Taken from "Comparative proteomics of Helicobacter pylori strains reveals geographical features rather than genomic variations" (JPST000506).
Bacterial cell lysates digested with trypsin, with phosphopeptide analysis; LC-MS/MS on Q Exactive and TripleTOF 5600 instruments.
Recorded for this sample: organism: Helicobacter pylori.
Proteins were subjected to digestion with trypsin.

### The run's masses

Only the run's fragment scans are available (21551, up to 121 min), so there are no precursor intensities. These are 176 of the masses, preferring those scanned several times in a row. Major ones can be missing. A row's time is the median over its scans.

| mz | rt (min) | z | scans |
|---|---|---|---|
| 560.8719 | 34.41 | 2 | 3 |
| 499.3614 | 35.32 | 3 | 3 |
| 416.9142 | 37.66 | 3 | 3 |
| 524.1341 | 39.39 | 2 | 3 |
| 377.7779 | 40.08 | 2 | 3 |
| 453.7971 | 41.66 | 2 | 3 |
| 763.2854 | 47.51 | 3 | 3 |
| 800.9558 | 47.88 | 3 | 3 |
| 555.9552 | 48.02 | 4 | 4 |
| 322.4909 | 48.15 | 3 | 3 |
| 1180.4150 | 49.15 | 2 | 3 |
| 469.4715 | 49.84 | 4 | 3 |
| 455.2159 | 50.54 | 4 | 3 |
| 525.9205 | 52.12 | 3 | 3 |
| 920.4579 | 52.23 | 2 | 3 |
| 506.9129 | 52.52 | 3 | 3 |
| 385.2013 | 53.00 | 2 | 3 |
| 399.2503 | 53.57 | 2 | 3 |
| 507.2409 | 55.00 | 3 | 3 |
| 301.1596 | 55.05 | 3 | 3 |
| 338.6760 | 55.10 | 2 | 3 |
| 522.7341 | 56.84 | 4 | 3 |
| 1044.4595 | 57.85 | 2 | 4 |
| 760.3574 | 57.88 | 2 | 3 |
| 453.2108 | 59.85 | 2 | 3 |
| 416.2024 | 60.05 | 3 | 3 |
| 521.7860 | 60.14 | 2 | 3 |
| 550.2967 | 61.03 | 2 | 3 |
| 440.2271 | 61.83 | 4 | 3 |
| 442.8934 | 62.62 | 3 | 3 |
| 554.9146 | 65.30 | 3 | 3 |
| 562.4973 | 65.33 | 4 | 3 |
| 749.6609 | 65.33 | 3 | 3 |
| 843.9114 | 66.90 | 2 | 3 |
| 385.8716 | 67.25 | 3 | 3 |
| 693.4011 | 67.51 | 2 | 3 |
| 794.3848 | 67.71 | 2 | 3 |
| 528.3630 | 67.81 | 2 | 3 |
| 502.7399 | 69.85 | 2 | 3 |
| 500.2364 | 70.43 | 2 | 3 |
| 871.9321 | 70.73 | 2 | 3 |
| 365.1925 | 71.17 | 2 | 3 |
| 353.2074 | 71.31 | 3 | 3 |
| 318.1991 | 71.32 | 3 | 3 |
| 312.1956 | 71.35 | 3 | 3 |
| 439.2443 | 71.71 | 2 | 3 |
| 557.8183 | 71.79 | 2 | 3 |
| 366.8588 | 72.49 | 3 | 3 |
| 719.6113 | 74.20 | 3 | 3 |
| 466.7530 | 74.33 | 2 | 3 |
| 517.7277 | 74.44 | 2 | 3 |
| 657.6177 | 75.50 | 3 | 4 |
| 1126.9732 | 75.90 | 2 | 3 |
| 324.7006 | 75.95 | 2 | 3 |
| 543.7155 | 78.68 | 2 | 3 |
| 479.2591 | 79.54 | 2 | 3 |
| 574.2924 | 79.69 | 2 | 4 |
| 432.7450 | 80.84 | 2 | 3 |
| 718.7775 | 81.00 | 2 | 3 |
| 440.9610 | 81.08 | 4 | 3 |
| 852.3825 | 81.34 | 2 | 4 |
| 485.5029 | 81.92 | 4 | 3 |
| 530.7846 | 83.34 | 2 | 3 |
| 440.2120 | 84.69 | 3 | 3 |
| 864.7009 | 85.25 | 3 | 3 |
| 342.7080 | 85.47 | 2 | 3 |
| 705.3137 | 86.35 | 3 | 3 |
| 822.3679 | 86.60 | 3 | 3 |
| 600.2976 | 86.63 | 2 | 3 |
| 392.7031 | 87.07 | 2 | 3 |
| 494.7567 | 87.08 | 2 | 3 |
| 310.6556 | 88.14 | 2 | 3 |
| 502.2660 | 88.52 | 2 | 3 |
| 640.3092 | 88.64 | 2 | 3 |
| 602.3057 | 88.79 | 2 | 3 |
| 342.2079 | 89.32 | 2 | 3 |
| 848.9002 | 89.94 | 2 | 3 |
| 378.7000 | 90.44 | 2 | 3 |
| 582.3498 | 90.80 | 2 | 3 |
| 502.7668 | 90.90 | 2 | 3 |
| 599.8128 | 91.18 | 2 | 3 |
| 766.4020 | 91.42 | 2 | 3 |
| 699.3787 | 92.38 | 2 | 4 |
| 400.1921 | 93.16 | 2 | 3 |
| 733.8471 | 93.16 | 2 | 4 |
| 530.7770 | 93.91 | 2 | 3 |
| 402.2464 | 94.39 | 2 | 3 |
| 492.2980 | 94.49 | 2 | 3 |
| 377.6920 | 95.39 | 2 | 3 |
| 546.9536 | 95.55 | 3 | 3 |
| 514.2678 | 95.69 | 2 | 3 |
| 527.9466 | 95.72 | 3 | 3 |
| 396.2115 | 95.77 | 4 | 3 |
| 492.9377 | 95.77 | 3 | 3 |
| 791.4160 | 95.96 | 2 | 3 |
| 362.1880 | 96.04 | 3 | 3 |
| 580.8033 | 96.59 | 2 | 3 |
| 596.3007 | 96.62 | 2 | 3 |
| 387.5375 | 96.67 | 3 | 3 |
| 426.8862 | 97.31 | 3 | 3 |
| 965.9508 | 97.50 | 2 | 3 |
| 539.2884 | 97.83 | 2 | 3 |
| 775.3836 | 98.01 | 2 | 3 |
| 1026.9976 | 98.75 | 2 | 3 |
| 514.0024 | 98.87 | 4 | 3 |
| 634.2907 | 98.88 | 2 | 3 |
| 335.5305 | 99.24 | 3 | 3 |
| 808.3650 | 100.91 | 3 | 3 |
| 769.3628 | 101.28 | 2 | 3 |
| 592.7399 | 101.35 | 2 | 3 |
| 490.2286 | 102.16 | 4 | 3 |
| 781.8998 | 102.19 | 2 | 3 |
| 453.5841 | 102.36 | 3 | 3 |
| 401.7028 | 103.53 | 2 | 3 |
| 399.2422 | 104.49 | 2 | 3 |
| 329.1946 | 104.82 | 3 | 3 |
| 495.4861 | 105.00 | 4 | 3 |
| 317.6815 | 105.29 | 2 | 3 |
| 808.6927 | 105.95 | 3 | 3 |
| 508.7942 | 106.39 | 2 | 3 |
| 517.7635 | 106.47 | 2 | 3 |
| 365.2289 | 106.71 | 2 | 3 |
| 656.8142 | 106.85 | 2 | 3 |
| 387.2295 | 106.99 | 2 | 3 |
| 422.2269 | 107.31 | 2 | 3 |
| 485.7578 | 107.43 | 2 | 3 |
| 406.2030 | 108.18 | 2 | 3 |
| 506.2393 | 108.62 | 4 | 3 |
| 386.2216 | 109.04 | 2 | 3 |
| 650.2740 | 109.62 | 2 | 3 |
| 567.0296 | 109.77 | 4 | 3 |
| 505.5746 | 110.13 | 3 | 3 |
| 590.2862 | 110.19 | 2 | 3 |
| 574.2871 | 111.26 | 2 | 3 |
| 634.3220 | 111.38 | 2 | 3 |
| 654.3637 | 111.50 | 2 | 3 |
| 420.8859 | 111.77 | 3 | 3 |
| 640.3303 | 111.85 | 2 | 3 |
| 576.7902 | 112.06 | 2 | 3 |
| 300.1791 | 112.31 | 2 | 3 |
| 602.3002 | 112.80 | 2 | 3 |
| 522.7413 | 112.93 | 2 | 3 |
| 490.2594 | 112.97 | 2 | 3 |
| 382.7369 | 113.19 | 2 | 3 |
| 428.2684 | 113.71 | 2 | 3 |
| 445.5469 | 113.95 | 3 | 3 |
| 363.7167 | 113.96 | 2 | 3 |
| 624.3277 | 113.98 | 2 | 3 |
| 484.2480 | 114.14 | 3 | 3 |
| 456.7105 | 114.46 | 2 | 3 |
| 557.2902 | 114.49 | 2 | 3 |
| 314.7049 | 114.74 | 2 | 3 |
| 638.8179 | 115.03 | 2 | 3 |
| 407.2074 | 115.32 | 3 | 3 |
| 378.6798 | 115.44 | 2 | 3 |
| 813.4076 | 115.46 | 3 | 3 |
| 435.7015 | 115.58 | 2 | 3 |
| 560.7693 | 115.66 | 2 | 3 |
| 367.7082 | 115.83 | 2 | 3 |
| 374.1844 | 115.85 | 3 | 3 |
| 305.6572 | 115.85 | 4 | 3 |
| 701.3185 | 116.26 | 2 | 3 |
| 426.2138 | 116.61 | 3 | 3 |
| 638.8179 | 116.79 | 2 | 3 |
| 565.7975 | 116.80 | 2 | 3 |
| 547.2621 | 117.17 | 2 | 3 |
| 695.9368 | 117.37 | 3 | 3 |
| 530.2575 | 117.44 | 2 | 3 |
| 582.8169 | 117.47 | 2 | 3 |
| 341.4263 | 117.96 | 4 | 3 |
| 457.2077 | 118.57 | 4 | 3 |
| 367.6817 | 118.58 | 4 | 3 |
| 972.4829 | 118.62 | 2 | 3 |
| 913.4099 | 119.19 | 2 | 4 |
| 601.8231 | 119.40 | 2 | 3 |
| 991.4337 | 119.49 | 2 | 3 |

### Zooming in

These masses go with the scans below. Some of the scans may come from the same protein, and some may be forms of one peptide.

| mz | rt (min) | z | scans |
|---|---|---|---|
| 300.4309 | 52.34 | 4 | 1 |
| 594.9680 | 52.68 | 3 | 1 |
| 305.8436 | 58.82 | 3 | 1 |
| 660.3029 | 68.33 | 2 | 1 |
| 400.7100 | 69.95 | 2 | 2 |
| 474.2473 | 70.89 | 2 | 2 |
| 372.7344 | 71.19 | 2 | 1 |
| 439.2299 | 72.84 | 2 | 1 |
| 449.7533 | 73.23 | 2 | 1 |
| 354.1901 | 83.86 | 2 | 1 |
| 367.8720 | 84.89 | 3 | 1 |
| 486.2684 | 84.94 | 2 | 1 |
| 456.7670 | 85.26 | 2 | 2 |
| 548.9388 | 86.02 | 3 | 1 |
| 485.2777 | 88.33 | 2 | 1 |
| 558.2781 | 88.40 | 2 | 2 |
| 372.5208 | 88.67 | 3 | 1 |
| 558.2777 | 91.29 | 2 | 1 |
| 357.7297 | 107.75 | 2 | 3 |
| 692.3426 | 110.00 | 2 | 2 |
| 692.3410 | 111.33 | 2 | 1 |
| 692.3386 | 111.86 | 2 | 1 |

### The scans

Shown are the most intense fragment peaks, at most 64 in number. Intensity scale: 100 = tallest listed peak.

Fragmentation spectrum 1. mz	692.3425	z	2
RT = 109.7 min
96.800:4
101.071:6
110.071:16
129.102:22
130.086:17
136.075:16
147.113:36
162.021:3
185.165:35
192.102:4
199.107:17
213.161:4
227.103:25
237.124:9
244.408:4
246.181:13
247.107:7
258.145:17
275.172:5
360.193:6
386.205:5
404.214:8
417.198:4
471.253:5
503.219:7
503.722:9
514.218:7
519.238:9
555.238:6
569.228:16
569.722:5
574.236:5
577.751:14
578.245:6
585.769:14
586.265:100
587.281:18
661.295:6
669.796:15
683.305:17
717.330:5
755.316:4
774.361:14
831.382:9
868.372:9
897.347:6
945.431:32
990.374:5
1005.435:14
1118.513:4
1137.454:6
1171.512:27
Assignments:
- imm(Q), 101.071
- y1-H2O, 129.102
- y1-NH3, 130.086
- y1, 147.113
- a2, 185.165
- int PT, 199.107
- b2, 213.161
- int PE, 227.103
- y2-NH3, 258.145
- y2, 275.172
- y3-H2O, 386.205
- y3, 404.214
- y4, 519.238
- y11-NH3(2+), 577.751
- y11(2+), 586.265
- y6, 717.330
- y7, 774.361
- y8, 831.382
- y9, 945.431
- y11, 1171.512
Candidates, best first: {"LVPENGGPTN[Deamidated]EQK": 0.99}
Source protein: Tautomerase (B0X64_07540, A0A086RNY5) (or a close relative)

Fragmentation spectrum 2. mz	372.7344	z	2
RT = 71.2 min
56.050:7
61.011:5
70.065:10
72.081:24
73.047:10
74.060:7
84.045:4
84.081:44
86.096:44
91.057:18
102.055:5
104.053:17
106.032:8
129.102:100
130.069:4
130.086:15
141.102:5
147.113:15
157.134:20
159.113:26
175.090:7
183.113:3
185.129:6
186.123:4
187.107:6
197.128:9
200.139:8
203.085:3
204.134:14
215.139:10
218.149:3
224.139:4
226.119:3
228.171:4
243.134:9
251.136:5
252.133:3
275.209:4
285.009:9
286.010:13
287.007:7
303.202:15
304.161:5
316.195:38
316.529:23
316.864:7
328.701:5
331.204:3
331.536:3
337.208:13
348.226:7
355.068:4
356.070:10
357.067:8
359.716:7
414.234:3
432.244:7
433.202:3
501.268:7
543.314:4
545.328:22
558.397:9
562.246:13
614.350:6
Assignments:
- imm(V), 72.081
- imm(E-H2O), 84.045
- imm(K-NH3), 84.081
- imm(L/I), 86.096
- imm(E), 102.055
- y1-H2O, 129.102
- y1-NH3, 130.086
- y1, 147.113
- b2-NH3, 183.113
- y2-H2O, 186.123
- y2-NH3, 187.107
- b2, 200.139
- y2, 204.134
- y3, 303.202
- y6-NH3(2+), 328.701
- y4-H2O, 414.234
- y4, 432.244
- y5, 545.328
Candidates, best first: {"AKLEVGK": 0.90}
Source protein: tRNA-2-methylthio-N(6)-dimethylallyladenosine synthase (miaB, P56131)

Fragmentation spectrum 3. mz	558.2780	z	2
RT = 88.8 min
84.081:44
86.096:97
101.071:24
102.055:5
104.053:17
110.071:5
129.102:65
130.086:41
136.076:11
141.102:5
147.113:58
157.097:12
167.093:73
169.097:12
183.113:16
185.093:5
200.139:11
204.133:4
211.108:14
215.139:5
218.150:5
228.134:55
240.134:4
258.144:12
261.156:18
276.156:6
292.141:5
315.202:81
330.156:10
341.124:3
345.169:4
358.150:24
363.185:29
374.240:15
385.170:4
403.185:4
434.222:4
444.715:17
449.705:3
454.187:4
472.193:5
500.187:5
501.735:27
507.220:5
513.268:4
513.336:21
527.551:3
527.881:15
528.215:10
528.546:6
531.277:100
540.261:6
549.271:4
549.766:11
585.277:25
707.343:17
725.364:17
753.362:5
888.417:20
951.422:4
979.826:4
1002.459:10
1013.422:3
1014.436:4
Assignments:
- imm(K-NH3), 84.081
- imm(L/I), 86.096
- imm(E), 102.055
- imm(H), 110.071
- y1-H2O, 129.102
- y1-NH3, 130.086
- imm(Y), 136.076
- int PA-CO, 141.102
- y1, 147.113
- int PA, 169.097
- a2, 200.139
- b2-NH3, 211.108
- b2, 228.134
- y2-H2O, 258.144
- y2, 276.156
- int H[Carbamidomethyl]P, 292.141
- int YH[Carbamidomethyl]-CO, 330.156
- int YH[Carbamidomethyl], 358.150
- y3, 363.185
- int PASE, 385.170
- y4, 434.222
- y7(2+), 444.715
- int NYH[Carbamidomethyl], 472.193
- y8(2+), 501.735
- y5-H2O, 513.268
- y5, 531.277
- parent-H2O(2+), 549.271
- parent-NH3(2+), 549.766
- b4, 585.277
- y6-H2O, 707.343
- y6, 725.364
- b6, 753.362
- y7, 888.417
- b8-H2O, 951.422
- y8, 1002.459
Candidates, best first: {"LNYH[Carbamidomethyl]PASEK": 0.90}
Source protein: Neuraminyllactose-binding hemagglutinin (hpaA, Q48254)

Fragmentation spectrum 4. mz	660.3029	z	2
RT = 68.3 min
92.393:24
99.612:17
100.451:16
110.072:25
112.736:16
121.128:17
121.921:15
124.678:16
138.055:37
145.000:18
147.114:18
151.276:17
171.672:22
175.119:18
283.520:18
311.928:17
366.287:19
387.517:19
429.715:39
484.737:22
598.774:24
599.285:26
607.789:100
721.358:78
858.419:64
Assignments: no ion series assigned
Candidates, best first: not identified

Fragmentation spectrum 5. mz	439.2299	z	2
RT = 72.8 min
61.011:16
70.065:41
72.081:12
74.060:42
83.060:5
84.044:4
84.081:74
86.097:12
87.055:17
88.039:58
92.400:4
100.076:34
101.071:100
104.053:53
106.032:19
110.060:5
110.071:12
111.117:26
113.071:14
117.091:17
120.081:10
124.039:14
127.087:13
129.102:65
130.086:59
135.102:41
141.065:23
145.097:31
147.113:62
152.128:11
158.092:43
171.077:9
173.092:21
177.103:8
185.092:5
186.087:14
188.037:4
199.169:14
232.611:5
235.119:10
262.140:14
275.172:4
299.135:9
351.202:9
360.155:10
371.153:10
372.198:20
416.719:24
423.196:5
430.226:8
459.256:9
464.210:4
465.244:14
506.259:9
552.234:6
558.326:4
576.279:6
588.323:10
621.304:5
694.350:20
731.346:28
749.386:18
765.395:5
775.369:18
Assignments: no ion series assigned
Candidates, best first: unknown

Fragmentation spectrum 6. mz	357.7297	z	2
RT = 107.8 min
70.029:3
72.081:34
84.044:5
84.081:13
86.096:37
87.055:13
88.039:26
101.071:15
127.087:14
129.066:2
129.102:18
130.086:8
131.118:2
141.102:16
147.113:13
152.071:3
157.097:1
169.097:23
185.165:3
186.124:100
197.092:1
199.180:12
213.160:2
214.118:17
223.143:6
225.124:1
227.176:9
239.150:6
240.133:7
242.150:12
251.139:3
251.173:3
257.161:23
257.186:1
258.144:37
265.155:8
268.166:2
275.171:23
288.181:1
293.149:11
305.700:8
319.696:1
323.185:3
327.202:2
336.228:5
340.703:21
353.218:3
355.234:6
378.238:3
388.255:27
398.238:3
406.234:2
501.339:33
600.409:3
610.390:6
Assignments:
- imm(V), 72.081
- imm(K-NH3), 84.081
- imm(L/I), 86.096
- a1, 87.055
- int GA-CO, 101.071
- int GA, 129.066
- y1-H2O, 129.102
- y1-NH3, 130.086
- y1, 147.113
- int VL-CO, 185.165
- a2, 186.124
- b2-NH3, 197.092
- int VL, 213.160
- b2, 214.118
- int LGA, 242.150
- y5(2+), 251.173
- b3, 327.202
- int LGAI, 355.234
- y4, 388.255
- y5, 501.339
- y6, 600.409
Candidates, best first: {"NVLGAIK": 0.55}
Source protein: L-serine dehydratase (sdaA, Q9ZMU7), if the peptide is right

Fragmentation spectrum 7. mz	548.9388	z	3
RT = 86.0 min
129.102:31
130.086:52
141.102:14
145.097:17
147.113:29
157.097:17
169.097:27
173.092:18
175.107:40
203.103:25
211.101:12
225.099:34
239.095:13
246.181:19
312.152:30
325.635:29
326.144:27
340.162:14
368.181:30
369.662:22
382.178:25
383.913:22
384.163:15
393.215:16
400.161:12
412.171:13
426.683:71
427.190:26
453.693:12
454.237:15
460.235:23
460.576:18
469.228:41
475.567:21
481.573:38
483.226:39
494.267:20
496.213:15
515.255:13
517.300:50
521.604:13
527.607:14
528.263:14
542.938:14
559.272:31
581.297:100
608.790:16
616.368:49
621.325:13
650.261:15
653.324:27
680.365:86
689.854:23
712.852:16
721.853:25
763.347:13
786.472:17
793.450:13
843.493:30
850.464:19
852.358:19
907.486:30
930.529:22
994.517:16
Assignments:
- y1-H2O, 129.102
- y1-NH3, 130.086
- y1, 147.113
- a2, 175.107
- b2, 203.103
- int HS, 225.099
- y2, 246.181
- b6(2+), 326.144
- b3, 340.162
- b7(2+), 369.662
- y3, 393.215
- b9(2+), 426.683
- b4, 427.190
- y14(3+), 481.573
- b10(2+), 483.226
- y4, 494.267
- b5-H2O, 496.213
- y15(3+), 515.255
- y5-CH4SO, 517.300
- parent-CH4SO(3+), 527.607
- parent-H2O(3+), 542.938
- y5, 581.297
- y6-CH4SO, 616.368
- y13-CH4SO(2+), 621.325
- y13(2+), 653.324
- y6, 680.365
- y14-CH4SO(2+), 689.854
- y14-H2O(2+), 712.852
- y14(2+), 721.853
- y8-CH4SO, 786.472
- y7, 793.450
- y9-CH4SO, 843.493
- y8, 850.464
- b9, 852.358
- y9, 907.486
- y10-CH4SO, 930.529
- y10, 994.517
Candidates, best first: {"TTHSSHSGGLVSTM[Oxidation]VK": 0.99}
Source protein: Neuraminyllactose-binding hemagglutinin (hpaA, Q48254)

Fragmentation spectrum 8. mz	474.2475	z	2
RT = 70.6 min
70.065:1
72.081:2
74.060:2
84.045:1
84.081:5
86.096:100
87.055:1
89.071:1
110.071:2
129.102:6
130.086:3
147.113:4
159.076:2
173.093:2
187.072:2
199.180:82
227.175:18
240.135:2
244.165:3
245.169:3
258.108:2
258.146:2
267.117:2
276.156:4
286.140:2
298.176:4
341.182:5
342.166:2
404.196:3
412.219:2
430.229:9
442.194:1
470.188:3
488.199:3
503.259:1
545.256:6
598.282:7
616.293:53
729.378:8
Assignments: no ion series assigned
Candidates, best first: unidentified

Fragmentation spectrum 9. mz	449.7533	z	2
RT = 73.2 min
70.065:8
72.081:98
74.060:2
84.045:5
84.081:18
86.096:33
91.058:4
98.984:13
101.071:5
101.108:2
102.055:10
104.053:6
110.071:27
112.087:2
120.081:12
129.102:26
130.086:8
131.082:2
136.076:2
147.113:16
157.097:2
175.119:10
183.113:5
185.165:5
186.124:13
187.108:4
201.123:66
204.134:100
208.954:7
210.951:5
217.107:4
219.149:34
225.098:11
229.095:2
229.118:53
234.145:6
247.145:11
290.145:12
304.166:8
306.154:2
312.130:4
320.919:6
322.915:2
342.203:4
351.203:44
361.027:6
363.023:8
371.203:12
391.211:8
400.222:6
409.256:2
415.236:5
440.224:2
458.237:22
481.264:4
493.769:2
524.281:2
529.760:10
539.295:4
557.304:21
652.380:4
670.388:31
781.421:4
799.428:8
Assignments:
- imm(V), 72.081
- imm(E-H2O), 84.045
- imm(K-NH3), 84.081
- imm(L/I), 86.096
- imm(K), 101.108
- imm(E), 102.055
- imm(H), 110.071
- y1-H2O, 129.102
- y1-NH3, 130.086
- y1, 147.113
- int VS, 187.108
- a2, 201.123
- int SH, 225.098
- b2, 229.118
- y2, 234.145
- int SHS, 312.130
- b3, 342.203
- y3, 371.203
- y7-H2O(2+), 391.211
- y7(2+), 400.222
- y4-H2O, 440.224
- y4, 458.237
- y5-H2O, 539.295
- y5, 557.304
- y6-H2O, 652.380
- y6, 670.388
- y7-H2O, 781.421
- y7, 799.428
Candidates, best first: {"VEIVSHSK": 0.99}
Source protein: a variant or close relative of tRNA-2-methylthio-N(6)-dimethylallyladenosine synthase (miaB, P56131)

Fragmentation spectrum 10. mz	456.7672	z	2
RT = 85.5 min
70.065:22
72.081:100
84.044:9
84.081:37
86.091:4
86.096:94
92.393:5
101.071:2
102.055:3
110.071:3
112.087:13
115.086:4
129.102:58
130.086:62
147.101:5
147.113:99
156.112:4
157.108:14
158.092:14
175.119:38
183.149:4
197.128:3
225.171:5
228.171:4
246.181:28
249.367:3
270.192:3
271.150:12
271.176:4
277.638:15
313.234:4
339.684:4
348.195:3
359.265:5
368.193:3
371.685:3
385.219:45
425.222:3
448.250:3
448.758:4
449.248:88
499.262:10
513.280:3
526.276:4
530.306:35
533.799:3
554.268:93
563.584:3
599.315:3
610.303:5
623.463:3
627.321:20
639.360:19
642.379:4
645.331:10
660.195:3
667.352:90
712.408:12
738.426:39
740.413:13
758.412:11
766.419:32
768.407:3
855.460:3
Assignments:
- imm(P), 70.065
- imm(V), 72.081
- imm(E-H2O), 84.044
- imm(K-NH3), 84.081
- imm(L/I), 86.096
- imm(E), 102.055
- imm(R-NH3), 112.087
- y1-H2O, 129.102
- y1-NH3, 130.086
- y1, 147.113
- y2-H2O, 228.171
- y2, 246.181
- b2, 271.150
- b5(2+), 277.638
- y3, 359.265
- b4, 425.222
- parent-NH3(2+), 448.250
- b5, 554.268
- a6, 639.360
- y6, 642.379
- b6, 667.352
- a7, 738.426
- b7, 766.419
Candidates, best first: {"RNPGELVK": 0.98}
Source protein: tRNA-2-methylthio-N(6)-dimethylallyladenosine synthase (miaB, P56131)

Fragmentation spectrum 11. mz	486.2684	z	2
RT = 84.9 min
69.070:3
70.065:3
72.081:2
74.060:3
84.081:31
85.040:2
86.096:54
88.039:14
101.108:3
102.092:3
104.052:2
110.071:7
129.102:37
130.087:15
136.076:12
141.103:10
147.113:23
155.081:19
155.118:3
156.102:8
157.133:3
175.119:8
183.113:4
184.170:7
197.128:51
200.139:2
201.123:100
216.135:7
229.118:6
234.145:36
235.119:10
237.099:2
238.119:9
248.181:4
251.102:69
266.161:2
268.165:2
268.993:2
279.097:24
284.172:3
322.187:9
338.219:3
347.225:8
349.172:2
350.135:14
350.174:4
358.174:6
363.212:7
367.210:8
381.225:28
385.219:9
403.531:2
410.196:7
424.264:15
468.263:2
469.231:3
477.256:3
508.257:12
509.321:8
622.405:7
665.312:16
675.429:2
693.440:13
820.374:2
Assignments:
- imm(P), 70.065
- imm(K-NH3), 84.081
- imm(L/I), 86.096
- a1, 88.039
- imm(K), 101.108
- imm(H), 110.071
- y1-H2O, 129.102
- y1-NH3, 130.087
- imm(Y), 136.076
- y1, 147.113
- a2, 251.102
- y2-H2O, 266.161
- b2, 279.097
- y2, 284.172
- y6(2+), 347.225
- b3, 350.135
- y3-H2O, 363.212
- y3, 381.225
- y4, 509.321
- y5, 622.405
- y6, 693.440
Candidates, best first: {"DYAIKPHK": 0.99}
Source protein: Phosphopentomutase (deoB, P56195)

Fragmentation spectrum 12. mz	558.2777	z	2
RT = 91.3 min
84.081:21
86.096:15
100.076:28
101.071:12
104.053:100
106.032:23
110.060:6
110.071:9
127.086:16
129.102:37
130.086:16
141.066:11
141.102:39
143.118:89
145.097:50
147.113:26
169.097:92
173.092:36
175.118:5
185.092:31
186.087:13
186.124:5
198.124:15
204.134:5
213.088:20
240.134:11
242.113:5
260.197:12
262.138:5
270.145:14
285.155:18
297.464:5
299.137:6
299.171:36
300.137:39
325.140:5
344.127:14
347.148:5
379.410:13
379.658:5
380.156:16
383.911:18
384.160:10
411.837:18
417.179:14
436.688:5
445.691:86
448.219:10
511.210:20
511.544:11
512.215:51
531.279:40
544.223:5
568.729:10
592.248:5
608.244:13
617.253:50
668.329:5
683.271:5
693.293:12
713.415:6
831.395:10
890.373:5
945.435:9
Assignments:
- imm(K-NH3), 84.081
- imm(L/I), 86.096
- imm(H), 110.071
- y1-H2O, 129.102
- y1-NH3, 130.086
- a1, 143.118
- y1, 147.113
- b2, 285.155
- b3, 448.219
- y5, 531.279
- y6, 668.329
- y7, 831.395
- y8, 945.435
Candidates, best first: {"[Carbamidomethyl]-LNYHPASEK": 0.75}
Source protein: Neuraminyllactose-binding hemagglutinin (hpaA, Q48254), if the peptide is right

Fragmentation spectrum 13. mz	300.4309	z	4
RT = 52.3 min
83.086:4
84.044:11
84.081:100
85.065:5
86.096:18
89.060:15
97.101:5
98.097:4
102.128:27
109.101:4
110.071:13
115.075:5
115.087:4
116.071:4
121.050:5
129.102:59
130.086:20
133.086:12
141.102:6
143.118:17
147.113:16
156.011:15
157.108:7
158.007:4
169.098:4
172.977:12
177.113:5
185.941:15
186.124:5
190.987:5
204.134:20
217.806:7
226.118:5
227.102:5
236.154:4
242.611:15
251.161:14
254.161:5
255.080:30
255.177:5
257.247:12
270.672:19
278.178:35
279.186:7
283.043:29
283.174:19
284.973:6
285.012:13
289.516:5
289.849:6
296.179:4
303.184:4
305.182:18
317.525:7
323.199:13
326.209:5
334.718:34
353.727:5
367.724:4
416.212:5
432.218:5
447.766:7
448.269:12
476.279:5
Assignments:
- imm(E-H2O), 84.044
- imm(K-NH3), 84.081
- imm(L/I), 86.096
- y1-H2O, 129.102
- y1-NH3, 130.086
- y1, 147.113
- b2(2+), 157.108
- y2-H2O, 186.124
- y2, 204.134
- b4(2+), 270.672
- y3, 305.182
- b5-NH3(2+), 326.209
- b5(2+), 334.718
- y4-H2O, 416.212
- b7(2+), 447.766
Candidates, best first: {"RRLNKPETGK": 0.95}
Source protein: a variant or close relative of Sensor histidine kinase CheAY (cheAY, O25153)

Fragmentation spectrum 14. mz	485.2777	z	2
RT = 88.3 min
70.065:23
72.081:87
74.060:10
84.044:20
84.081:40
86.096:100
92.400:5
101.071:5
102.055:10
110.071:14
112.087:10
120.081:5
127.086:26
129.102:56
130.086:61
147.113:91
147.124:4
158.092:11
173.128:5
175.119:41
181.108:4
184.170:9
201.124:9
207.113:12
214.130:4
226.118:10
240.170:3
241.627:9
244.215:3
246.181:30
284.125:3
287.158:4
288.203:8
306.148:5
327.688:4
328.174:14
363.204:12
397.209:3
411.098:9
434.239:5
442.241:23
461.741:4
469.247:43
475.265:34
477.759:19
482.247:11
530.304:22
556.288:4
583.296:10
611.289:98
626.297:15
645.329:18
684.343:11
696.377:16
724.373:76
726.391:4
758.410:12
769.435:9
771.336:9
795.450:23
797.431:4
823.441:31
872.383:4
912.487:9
Relative to scan 10, this peptide measures about 57.02 Da heavier. Recurring here: that scan's y1 and y2. Moved by the same mass, divided by the ion's charge: that scan's b2 to 328.174, b4 to 482.247, b5 to 611.289, b5(2+) to 306.148, b6 to 724.373.
Assignments:
- imm(P), 70.065
- imm(V), 72.081
- imm(E-H2O), 84.044
- imm(K-NH3), 84.081
- imm(L/I), 86.096
- imm(E), 102.055
- imm(R-NH3), 112.087
- y1-H2O, 129.102
- y1-NH3, 130.086
- y1, 147.113
- b1, 214.130
- b4(2+), 241.627
- y2, 246.181
- int PGE, 284.125
- b5(2+), 306.148
- b2, 328.174
- int PGEL, 397.209
- b4, 482.247
- a5, 583.296
- b5, 611.289
- a6, 696.377
- b6, 724.373
- a7, 795.450
- b7, 823.441
Candidates, best first: {"[Carbamidomethyl]-RNPGELVK": 0.75}
Source protein: tRNA-2-methylthio-N(6)-dimethylallyladenosine synthase (miaB, P56131), if the peptide is right

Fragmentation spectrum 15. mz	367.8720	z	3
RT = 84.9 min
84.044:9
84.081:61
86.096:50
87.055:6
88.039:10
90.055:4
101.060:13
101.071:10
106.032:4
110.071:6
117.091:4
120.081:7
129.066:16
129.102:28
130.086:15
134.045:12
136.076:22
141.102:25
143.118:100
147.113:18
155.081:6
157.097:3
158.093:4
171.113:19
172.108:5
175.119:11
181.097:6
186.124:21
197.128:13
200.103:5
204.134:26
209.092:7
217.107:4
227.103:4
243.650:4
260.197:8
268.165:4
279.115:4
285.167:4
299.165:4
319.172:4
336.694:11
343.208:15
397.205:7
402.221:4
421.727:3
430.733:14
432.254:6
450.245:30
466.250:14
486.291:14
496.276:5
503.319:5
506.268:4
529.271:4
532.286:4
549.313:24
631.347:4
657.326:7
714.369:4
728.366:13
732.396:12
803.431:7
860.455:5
Assignments:
- imm(K-NH3), 84.081
- imm(L/I), 86.096
- imm(D), 88.039
- y1-H2O, 129.102
- y1-NH3, 130.086
- a2, 143.118
- y1, 147.113
- b2, 171.113
- y2-H2O, 186.124
- int AGA, 200.103
- y2, 204.134
- b4, 299.165
- y8(2+), 402.221
- y9-H2O(2+), 421.727
- y9(2+), 430.733
- y10(2+), 466.250
- y5, 532.286
- y6, 631.347
- y7, 732.396
- y8, 803.431
- y9, 860.455
Candidates, best first: {"GIAGATVRGDGK": 0.99}
Source protein: Sensor histidine kinase CheAY (cheAY, O25153)

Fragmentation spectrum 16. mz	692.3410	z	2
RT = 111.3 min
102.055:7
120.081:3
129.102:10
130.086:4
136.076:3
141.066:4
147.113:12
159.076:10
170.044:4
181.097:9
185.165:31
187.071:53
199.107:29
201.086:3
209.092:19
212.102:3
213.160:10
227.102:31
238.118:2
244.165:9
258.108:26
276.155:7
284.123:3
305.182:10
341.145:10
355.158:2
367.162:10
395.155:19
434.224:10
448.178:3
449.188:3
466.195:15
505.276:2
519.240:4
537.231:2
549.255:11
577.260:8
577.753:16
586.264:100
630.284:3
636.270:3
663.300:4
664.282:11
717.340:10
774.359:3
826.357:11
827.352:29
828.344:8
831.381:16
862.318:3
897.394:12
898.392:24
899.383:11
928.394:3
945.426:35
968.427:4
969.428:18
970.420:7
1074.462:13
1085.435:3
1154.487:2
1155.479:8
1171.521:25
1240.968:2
Same precursor as scan 1, but 2 min later. A modification may sit on another residue here, which would move the fragments between the two sites. The peaks in common include scan 1's y1, y4, y6, y7, y8, y9, y11 and y11(2+).
Assignments:
- imm(E), 102.055
- y1-H2O, 129.102
- y1-NH3, 130.086
- y1, 147.113
- a2, 185.165
- int GGP, 212.102
- b2, 213.160
- y2, 276.155
- int PEN, 341.145
- y4, 519.240
- y11-H2O(2+), 577.260
- y11-NH3(2+), 577.753
- y11(2+), 586.264
- y6, 717.340
- y7, 774.359
- y8, 831.381
- y9-NH3, 928.394
- y9, 945.426
- y10, 1074.462
- y11-NH3, 1154.487
- y11, 1171.521
Candidates, best first: {"LVPENGGPTNEQ[Deamidated]K": 0.95, "LVPENGGPTN[Deamidated]EQK": 0.05}
The peaks do not settle the modification site.
Source protein: Tautomerase (B0X64_07540, A0A086RNY5) (or a close relative)

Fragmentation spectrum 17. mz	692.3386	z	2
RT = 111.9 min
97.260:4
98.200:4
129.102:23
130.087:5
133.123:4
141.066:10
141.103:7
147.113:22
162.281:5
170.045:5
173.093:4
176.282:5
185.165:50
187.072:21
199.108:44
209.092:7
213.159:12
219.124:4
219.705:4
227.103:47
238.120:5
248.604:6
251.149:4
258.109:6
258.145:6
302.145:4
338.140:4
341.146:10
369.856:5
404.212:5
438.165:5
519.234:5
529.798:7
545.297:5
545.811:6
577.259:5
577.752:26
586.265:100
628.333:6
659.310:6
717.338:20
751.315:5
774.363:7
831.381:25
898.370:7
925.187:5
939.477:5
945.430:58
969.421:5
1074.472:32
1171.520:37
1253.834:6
The same precursor as scan 16. A modification may sit on another residue here, which would move the fragments between the two sites. Recurring here: scan 16's y4, y6, y7, y8, y9, y10, y11 and y11(2+).
Assignments:
- y1-H2O, 129.102
- y1-NH3, 130.087
- y1, 147.113
- a2, 185.165
- int PT, 199.108
- int PE-H2O, 209.092
- b2, 213.159
- int PE, 227.103
- int EQ, 258.109
- y2-NH3, 258.145
- int PEN, 341.146
- y3, 404.212
- y4, 519.234
- y11-H2O(2+), 577.259
- y11-NH3(2+), 577.752
- y11(2+), 586.265
- y6, 717.338
- y7, 774.363
- y8, 831.381
- y9, 945.430
- y10, 1074.472
- y11, 1171.520
Candidates, best first: {"LVPENGGPTN[Deamidated]EQK": 0.95}
Source protein: Tautomerase (B0X64_07540, A0A086RNY5) (or a close relative)

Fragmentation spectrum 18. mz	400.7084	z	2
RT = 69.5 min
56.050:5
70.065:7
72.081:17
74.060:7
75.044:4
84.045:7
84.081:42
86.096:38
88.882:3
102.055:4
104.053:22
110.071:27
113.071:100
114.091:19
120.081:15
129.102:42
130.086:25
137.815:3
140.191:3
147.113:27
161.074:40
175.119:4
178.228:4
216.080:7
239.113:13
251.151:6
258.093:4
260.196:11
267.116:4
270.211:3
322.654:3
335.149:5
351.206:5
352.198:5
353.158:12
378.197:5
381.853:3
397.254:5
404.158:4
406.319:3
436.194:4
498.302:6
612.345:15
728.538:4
Assignments: no ion series assigned
Candidates, best first: no reliable match

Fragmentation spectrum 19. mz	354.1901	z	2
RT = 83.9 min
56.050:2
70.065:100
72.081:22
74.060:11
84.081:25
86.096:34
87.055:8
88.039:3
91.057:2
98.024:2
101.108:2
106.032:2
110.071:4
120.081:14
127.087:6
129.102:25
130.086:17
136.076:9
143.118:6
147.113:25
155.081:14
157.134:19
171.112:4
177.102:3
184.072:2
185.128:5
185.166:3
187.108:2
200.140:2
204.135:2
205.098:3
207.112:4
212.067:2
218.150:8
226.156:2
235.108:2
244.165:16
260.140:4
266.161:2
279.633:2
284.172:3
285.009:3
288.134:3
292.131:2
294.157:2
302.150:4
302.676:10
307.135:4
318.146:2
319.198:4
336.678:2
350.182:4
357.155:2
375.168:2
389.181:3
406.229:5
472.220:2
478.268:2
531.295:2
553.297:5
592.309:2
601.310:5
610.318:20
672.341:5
Assignments:
- imm(P), 70.065
- imm(T), 74.060
- imm(K-NH3), 84.081
- imm(K), 101.108
- imm(F), 120.081
- a2, 127.087
- y1-H2O, 129.102
- y1-NH3, 130.086
- y1, 147.113
- b2, 155.081
- int GF-CO, 177.102
- y2-H2O, 200.140
- int GF, 205.098
- int FS-CO, 207.112
- y2, 218.150
- int FS, 235.108
- int GFS, 292.131
- b3, 302.150
- y3, 319.198
- b4, 389.181
- y4, 406.229
- b5-H2O, 472.220
- y5, 553.297
- y6-H2O, 592.309
- y6, 610.318
Candidates, best first: {"PGFSTAK": 0.99}
Source protein: Sensor histidine kinase CheAY (cheAY, O25153)

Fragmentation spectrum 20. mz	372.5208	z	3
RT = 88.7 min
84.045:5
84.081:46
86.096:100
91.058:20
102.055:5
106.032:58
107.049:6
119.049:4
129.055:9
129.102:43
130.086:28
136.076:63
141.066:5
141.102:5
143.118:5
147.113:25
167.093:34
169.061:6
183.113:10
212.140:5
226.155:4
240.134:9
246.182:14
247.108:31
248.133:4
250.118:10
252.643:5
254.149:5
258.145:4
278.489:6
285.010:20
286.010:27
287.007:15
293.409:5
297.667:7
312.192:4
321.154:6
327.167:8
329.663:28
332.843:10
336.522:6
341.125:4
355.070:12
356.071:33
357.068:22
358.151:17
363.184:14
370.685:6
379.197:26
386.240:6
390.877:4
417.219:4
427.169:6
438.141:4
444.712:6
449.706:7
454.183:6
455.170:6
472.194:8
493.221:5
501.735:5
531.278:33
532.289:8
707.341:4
Same neutral mass as scan 3, at another charge and at about the same time. The peaks in common include scan 3's y1, y3, y5, y7(2+) and y8(2+).
Assignments:
- imm(E-H2O), 84.045
- imm(K-NH3), 84.081
- imm(L/I), 86.096
- imm(E), 102.055
- y1-H2O, 129.102
- y1-NH3, 130.086
- imm(Y), 136.076
- y1, 147.113
- y2-H2O, 258.145
- y3, 363.184
- y7(2+), 444.712
- int NYH[Carbamidomethyl], 472.194
- y8-NH3(2+), 493.221
- y8(2+), 501.735
- y5, 531.278
- y6-H2O, 707.341
Candidates, best first: {"LNYH[Carbamidomethyl]PASEK": 0.70}
Source protein: Neuraminyllactose-binding hemagglutinin (hpaA, Q48254), if the peptide is right

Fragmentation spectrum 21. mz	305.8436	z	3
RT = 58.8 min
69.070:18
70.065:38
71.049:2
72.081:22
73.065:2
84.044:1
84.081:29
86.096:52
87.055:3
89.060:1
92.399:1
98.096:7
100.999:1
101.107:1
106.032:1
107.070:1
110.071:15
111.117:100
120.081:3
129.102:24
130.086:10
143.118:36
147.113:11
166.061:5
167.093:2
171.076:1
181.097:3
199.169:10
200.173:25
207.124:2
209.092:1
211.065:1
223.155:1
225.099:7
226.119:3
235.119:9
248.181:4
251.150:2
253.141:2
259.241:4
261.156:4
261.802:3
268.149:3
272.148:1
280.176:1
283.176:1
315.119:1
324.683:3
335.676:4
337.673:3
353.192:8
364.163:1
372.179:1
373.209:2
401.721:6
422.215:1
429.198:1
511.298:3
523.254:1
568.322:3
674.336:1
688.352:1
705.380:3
Assignments:
- imm(P), 70.065
- imm(K-NH3), 84.081
- imm(L/I), 86.096
- imm(N), 87.055
- imm(K), 101.107
- imm(H), 110.071
- y1-H2O, 129.102
- y1-NH3, 130.086
- y1, 147.113
- y2, 261.156
- y6(3+), 268.149
- y5(2+), 353.192
- y6(2+), 401.721
- int H[Carbamidomethyl]IN, 422.215
- int PHH[Carbamidomethyl], 429.198
- y4, 568.322
- y5-NH3, 688.352
- y5, 705.380
Candidates, best first: {"LPHH[Carbamidomethyl]INK": 0.40, "LPH[Carbamidomethyl]HINK": 0.35}
The peaks do not settle the modification site.
Source protein: Large ribosomal subunit protein bL32 (rpmF, P56054), if the peptide is right

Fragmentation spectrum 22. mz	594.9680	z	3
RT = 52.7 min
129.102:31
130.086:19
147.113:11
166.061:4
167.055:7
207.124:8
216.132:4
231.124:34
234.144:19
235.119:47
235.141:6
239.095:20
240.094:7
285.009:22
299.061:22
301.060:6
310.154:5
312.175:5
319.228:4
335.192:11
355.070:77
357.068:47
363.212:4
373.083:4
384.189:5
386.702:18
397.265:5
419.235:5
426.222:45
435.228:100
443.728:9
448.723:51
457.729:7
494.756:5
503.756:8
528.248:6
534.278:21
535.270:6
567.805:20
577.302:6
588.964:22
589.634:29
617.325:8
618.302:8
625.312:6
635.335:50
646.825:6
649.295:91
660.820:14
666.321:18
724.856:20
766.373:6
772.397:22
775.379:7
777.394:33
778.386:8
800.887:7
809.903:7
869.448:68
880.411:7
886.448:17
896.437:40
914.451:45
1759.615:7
Assignments:
- y1-H2O, 129.102
- y1-NH3, 130.086
- y1, 147.113
- int HP-CO, 207.124
- y2-H2O, 216.132
- y2, 234.144
- int HP, 235.119
- a2, 235.141
- int HTA, 310.154
- y3, 335.192
- int KHP, 363.212
- y7(2+), 386.702
- b3, 419.235
- y8-H2O(2+), 426.222
- y8(2+), 435.228
- b7-H2O(2+), 448.723
- b7(2+), 457.729
- y9-H2O(2+), 494.756
- y9(2+), 503.756
- y10(2+), 567.805
- parent-H2O(3+), 588.964
- y6-H2O, 617.325
- y6-NH3, 618.302
- b10(2+), 625.312
- y6, 635.335
- b5, 649.295
- b11(2+), 660.820
- b12(2+), 724.856
- b13-H2O(2+), 766.373
- y7, 772.397
- b13(2+), 775.379
- b6, 777.394
- y8, 869.448
- a7, 886.448
- b7-H2O, 896.437
- b7, 914.451
Candidates, best first: {"VYRDDKHPHTAQTSK": 0.99}
Source protein: Large ribosomal subunit protein uL13 (rplM, P56038)

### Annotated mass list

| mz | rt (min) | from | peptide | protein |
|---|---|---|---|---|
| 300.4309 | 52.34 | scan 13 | RRLNKPETGK | a variant or close relative of cheAY |
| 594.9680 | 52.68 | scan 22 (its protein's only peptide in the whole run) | VYRDDKHPHTAQTSK | rplM (rests on one peptide) |
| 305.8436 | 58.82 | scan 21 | LPHH[Carbamidomethyl]INK (only a guess) | rpmF, if the peptide is right |
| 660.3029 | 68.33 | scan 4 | unknown | - |
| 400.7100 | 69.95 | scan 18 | unknown | - |
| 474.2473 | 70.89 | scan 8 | unknown | - |
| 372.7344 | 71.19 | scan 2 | AKLEVGK | miaB |
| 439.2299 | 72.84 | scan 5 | unknown | - |
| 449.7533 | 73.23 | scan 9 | VEIVSHSK | a variant or close relative of miaB |
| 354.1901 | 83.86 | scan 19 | PGFSTAK | cheAY |
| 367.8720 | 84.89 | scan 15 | GIAGATVRGDGK | cheAY |
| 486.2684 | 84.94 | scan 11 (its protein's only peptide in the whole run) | DYAIKPHK | deoB (rests on one peptide) |
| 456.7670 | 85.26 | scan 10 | RNPGELVK | miaB |
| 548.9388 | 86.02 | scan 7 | TTHSSHSGGLVSTM[Oxidation]VK | hpaA |
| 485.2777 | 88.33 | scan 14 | [Carbamidomethyl]-RNPGELVK (uncertain) | miaB, if the peptide is right |
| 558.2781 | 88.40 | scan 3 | LNYH[Carbamidomethyl]PASEK | hpaA |
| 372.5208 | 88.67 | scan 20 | LNYH[Carbamidomethyl]PASEK (uncertain) | hpaA, if the peptide is right |
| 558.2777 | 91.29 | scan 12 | [Carbamidomethyl]-LNYHPASEK (uncertain) | hpaA, if the peptide is right |
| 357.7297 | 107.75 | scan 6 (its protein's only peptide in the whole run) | NVLGAIK (uncertain) | sdaA, if the peptide is right (rests on one peptide) |
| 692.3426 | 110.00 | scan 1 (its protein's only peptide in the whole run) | LVPENGGPTN[Deamidated]EQK | Tautomerase (A0A086RNY5) (or a close relative) (rests on one peptide) |
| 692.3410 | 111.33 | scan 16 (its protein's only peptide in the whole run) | LVPENGGPTNEQ[Deamidated]K (site uncertain) | Tautomerase (A0A086RNY5) (or a close relative) (rests on one peptide) |
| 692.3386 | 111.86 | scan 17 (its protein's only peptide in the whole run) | LVPENGGPTN[Deamidated]EQK | Tautomerase (A0A086RNY5) (or a close relative) (rests on one peptide) |

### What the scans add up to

- Scans 2, 9 and 10: 3 peptides of tRNA-2-methylthio-N(6)-dimethylallyladenosine synthase (miaB, P56131) or of its close relatives. Scan 14 may belong here too.
- Scans 3 and 7: 2 peptides of Neuraminyllactose-binding hemagglutinin (hpaA, Q48254). These scans cover residues 42-50 and 196-211 of its 260 residues. Scans 12 and 20 may belong here too.
- Scans 13, 15 and 19: 3 peptides of Sensor histidine kinase CheAY (cheAY, O25153) or of its close relatives.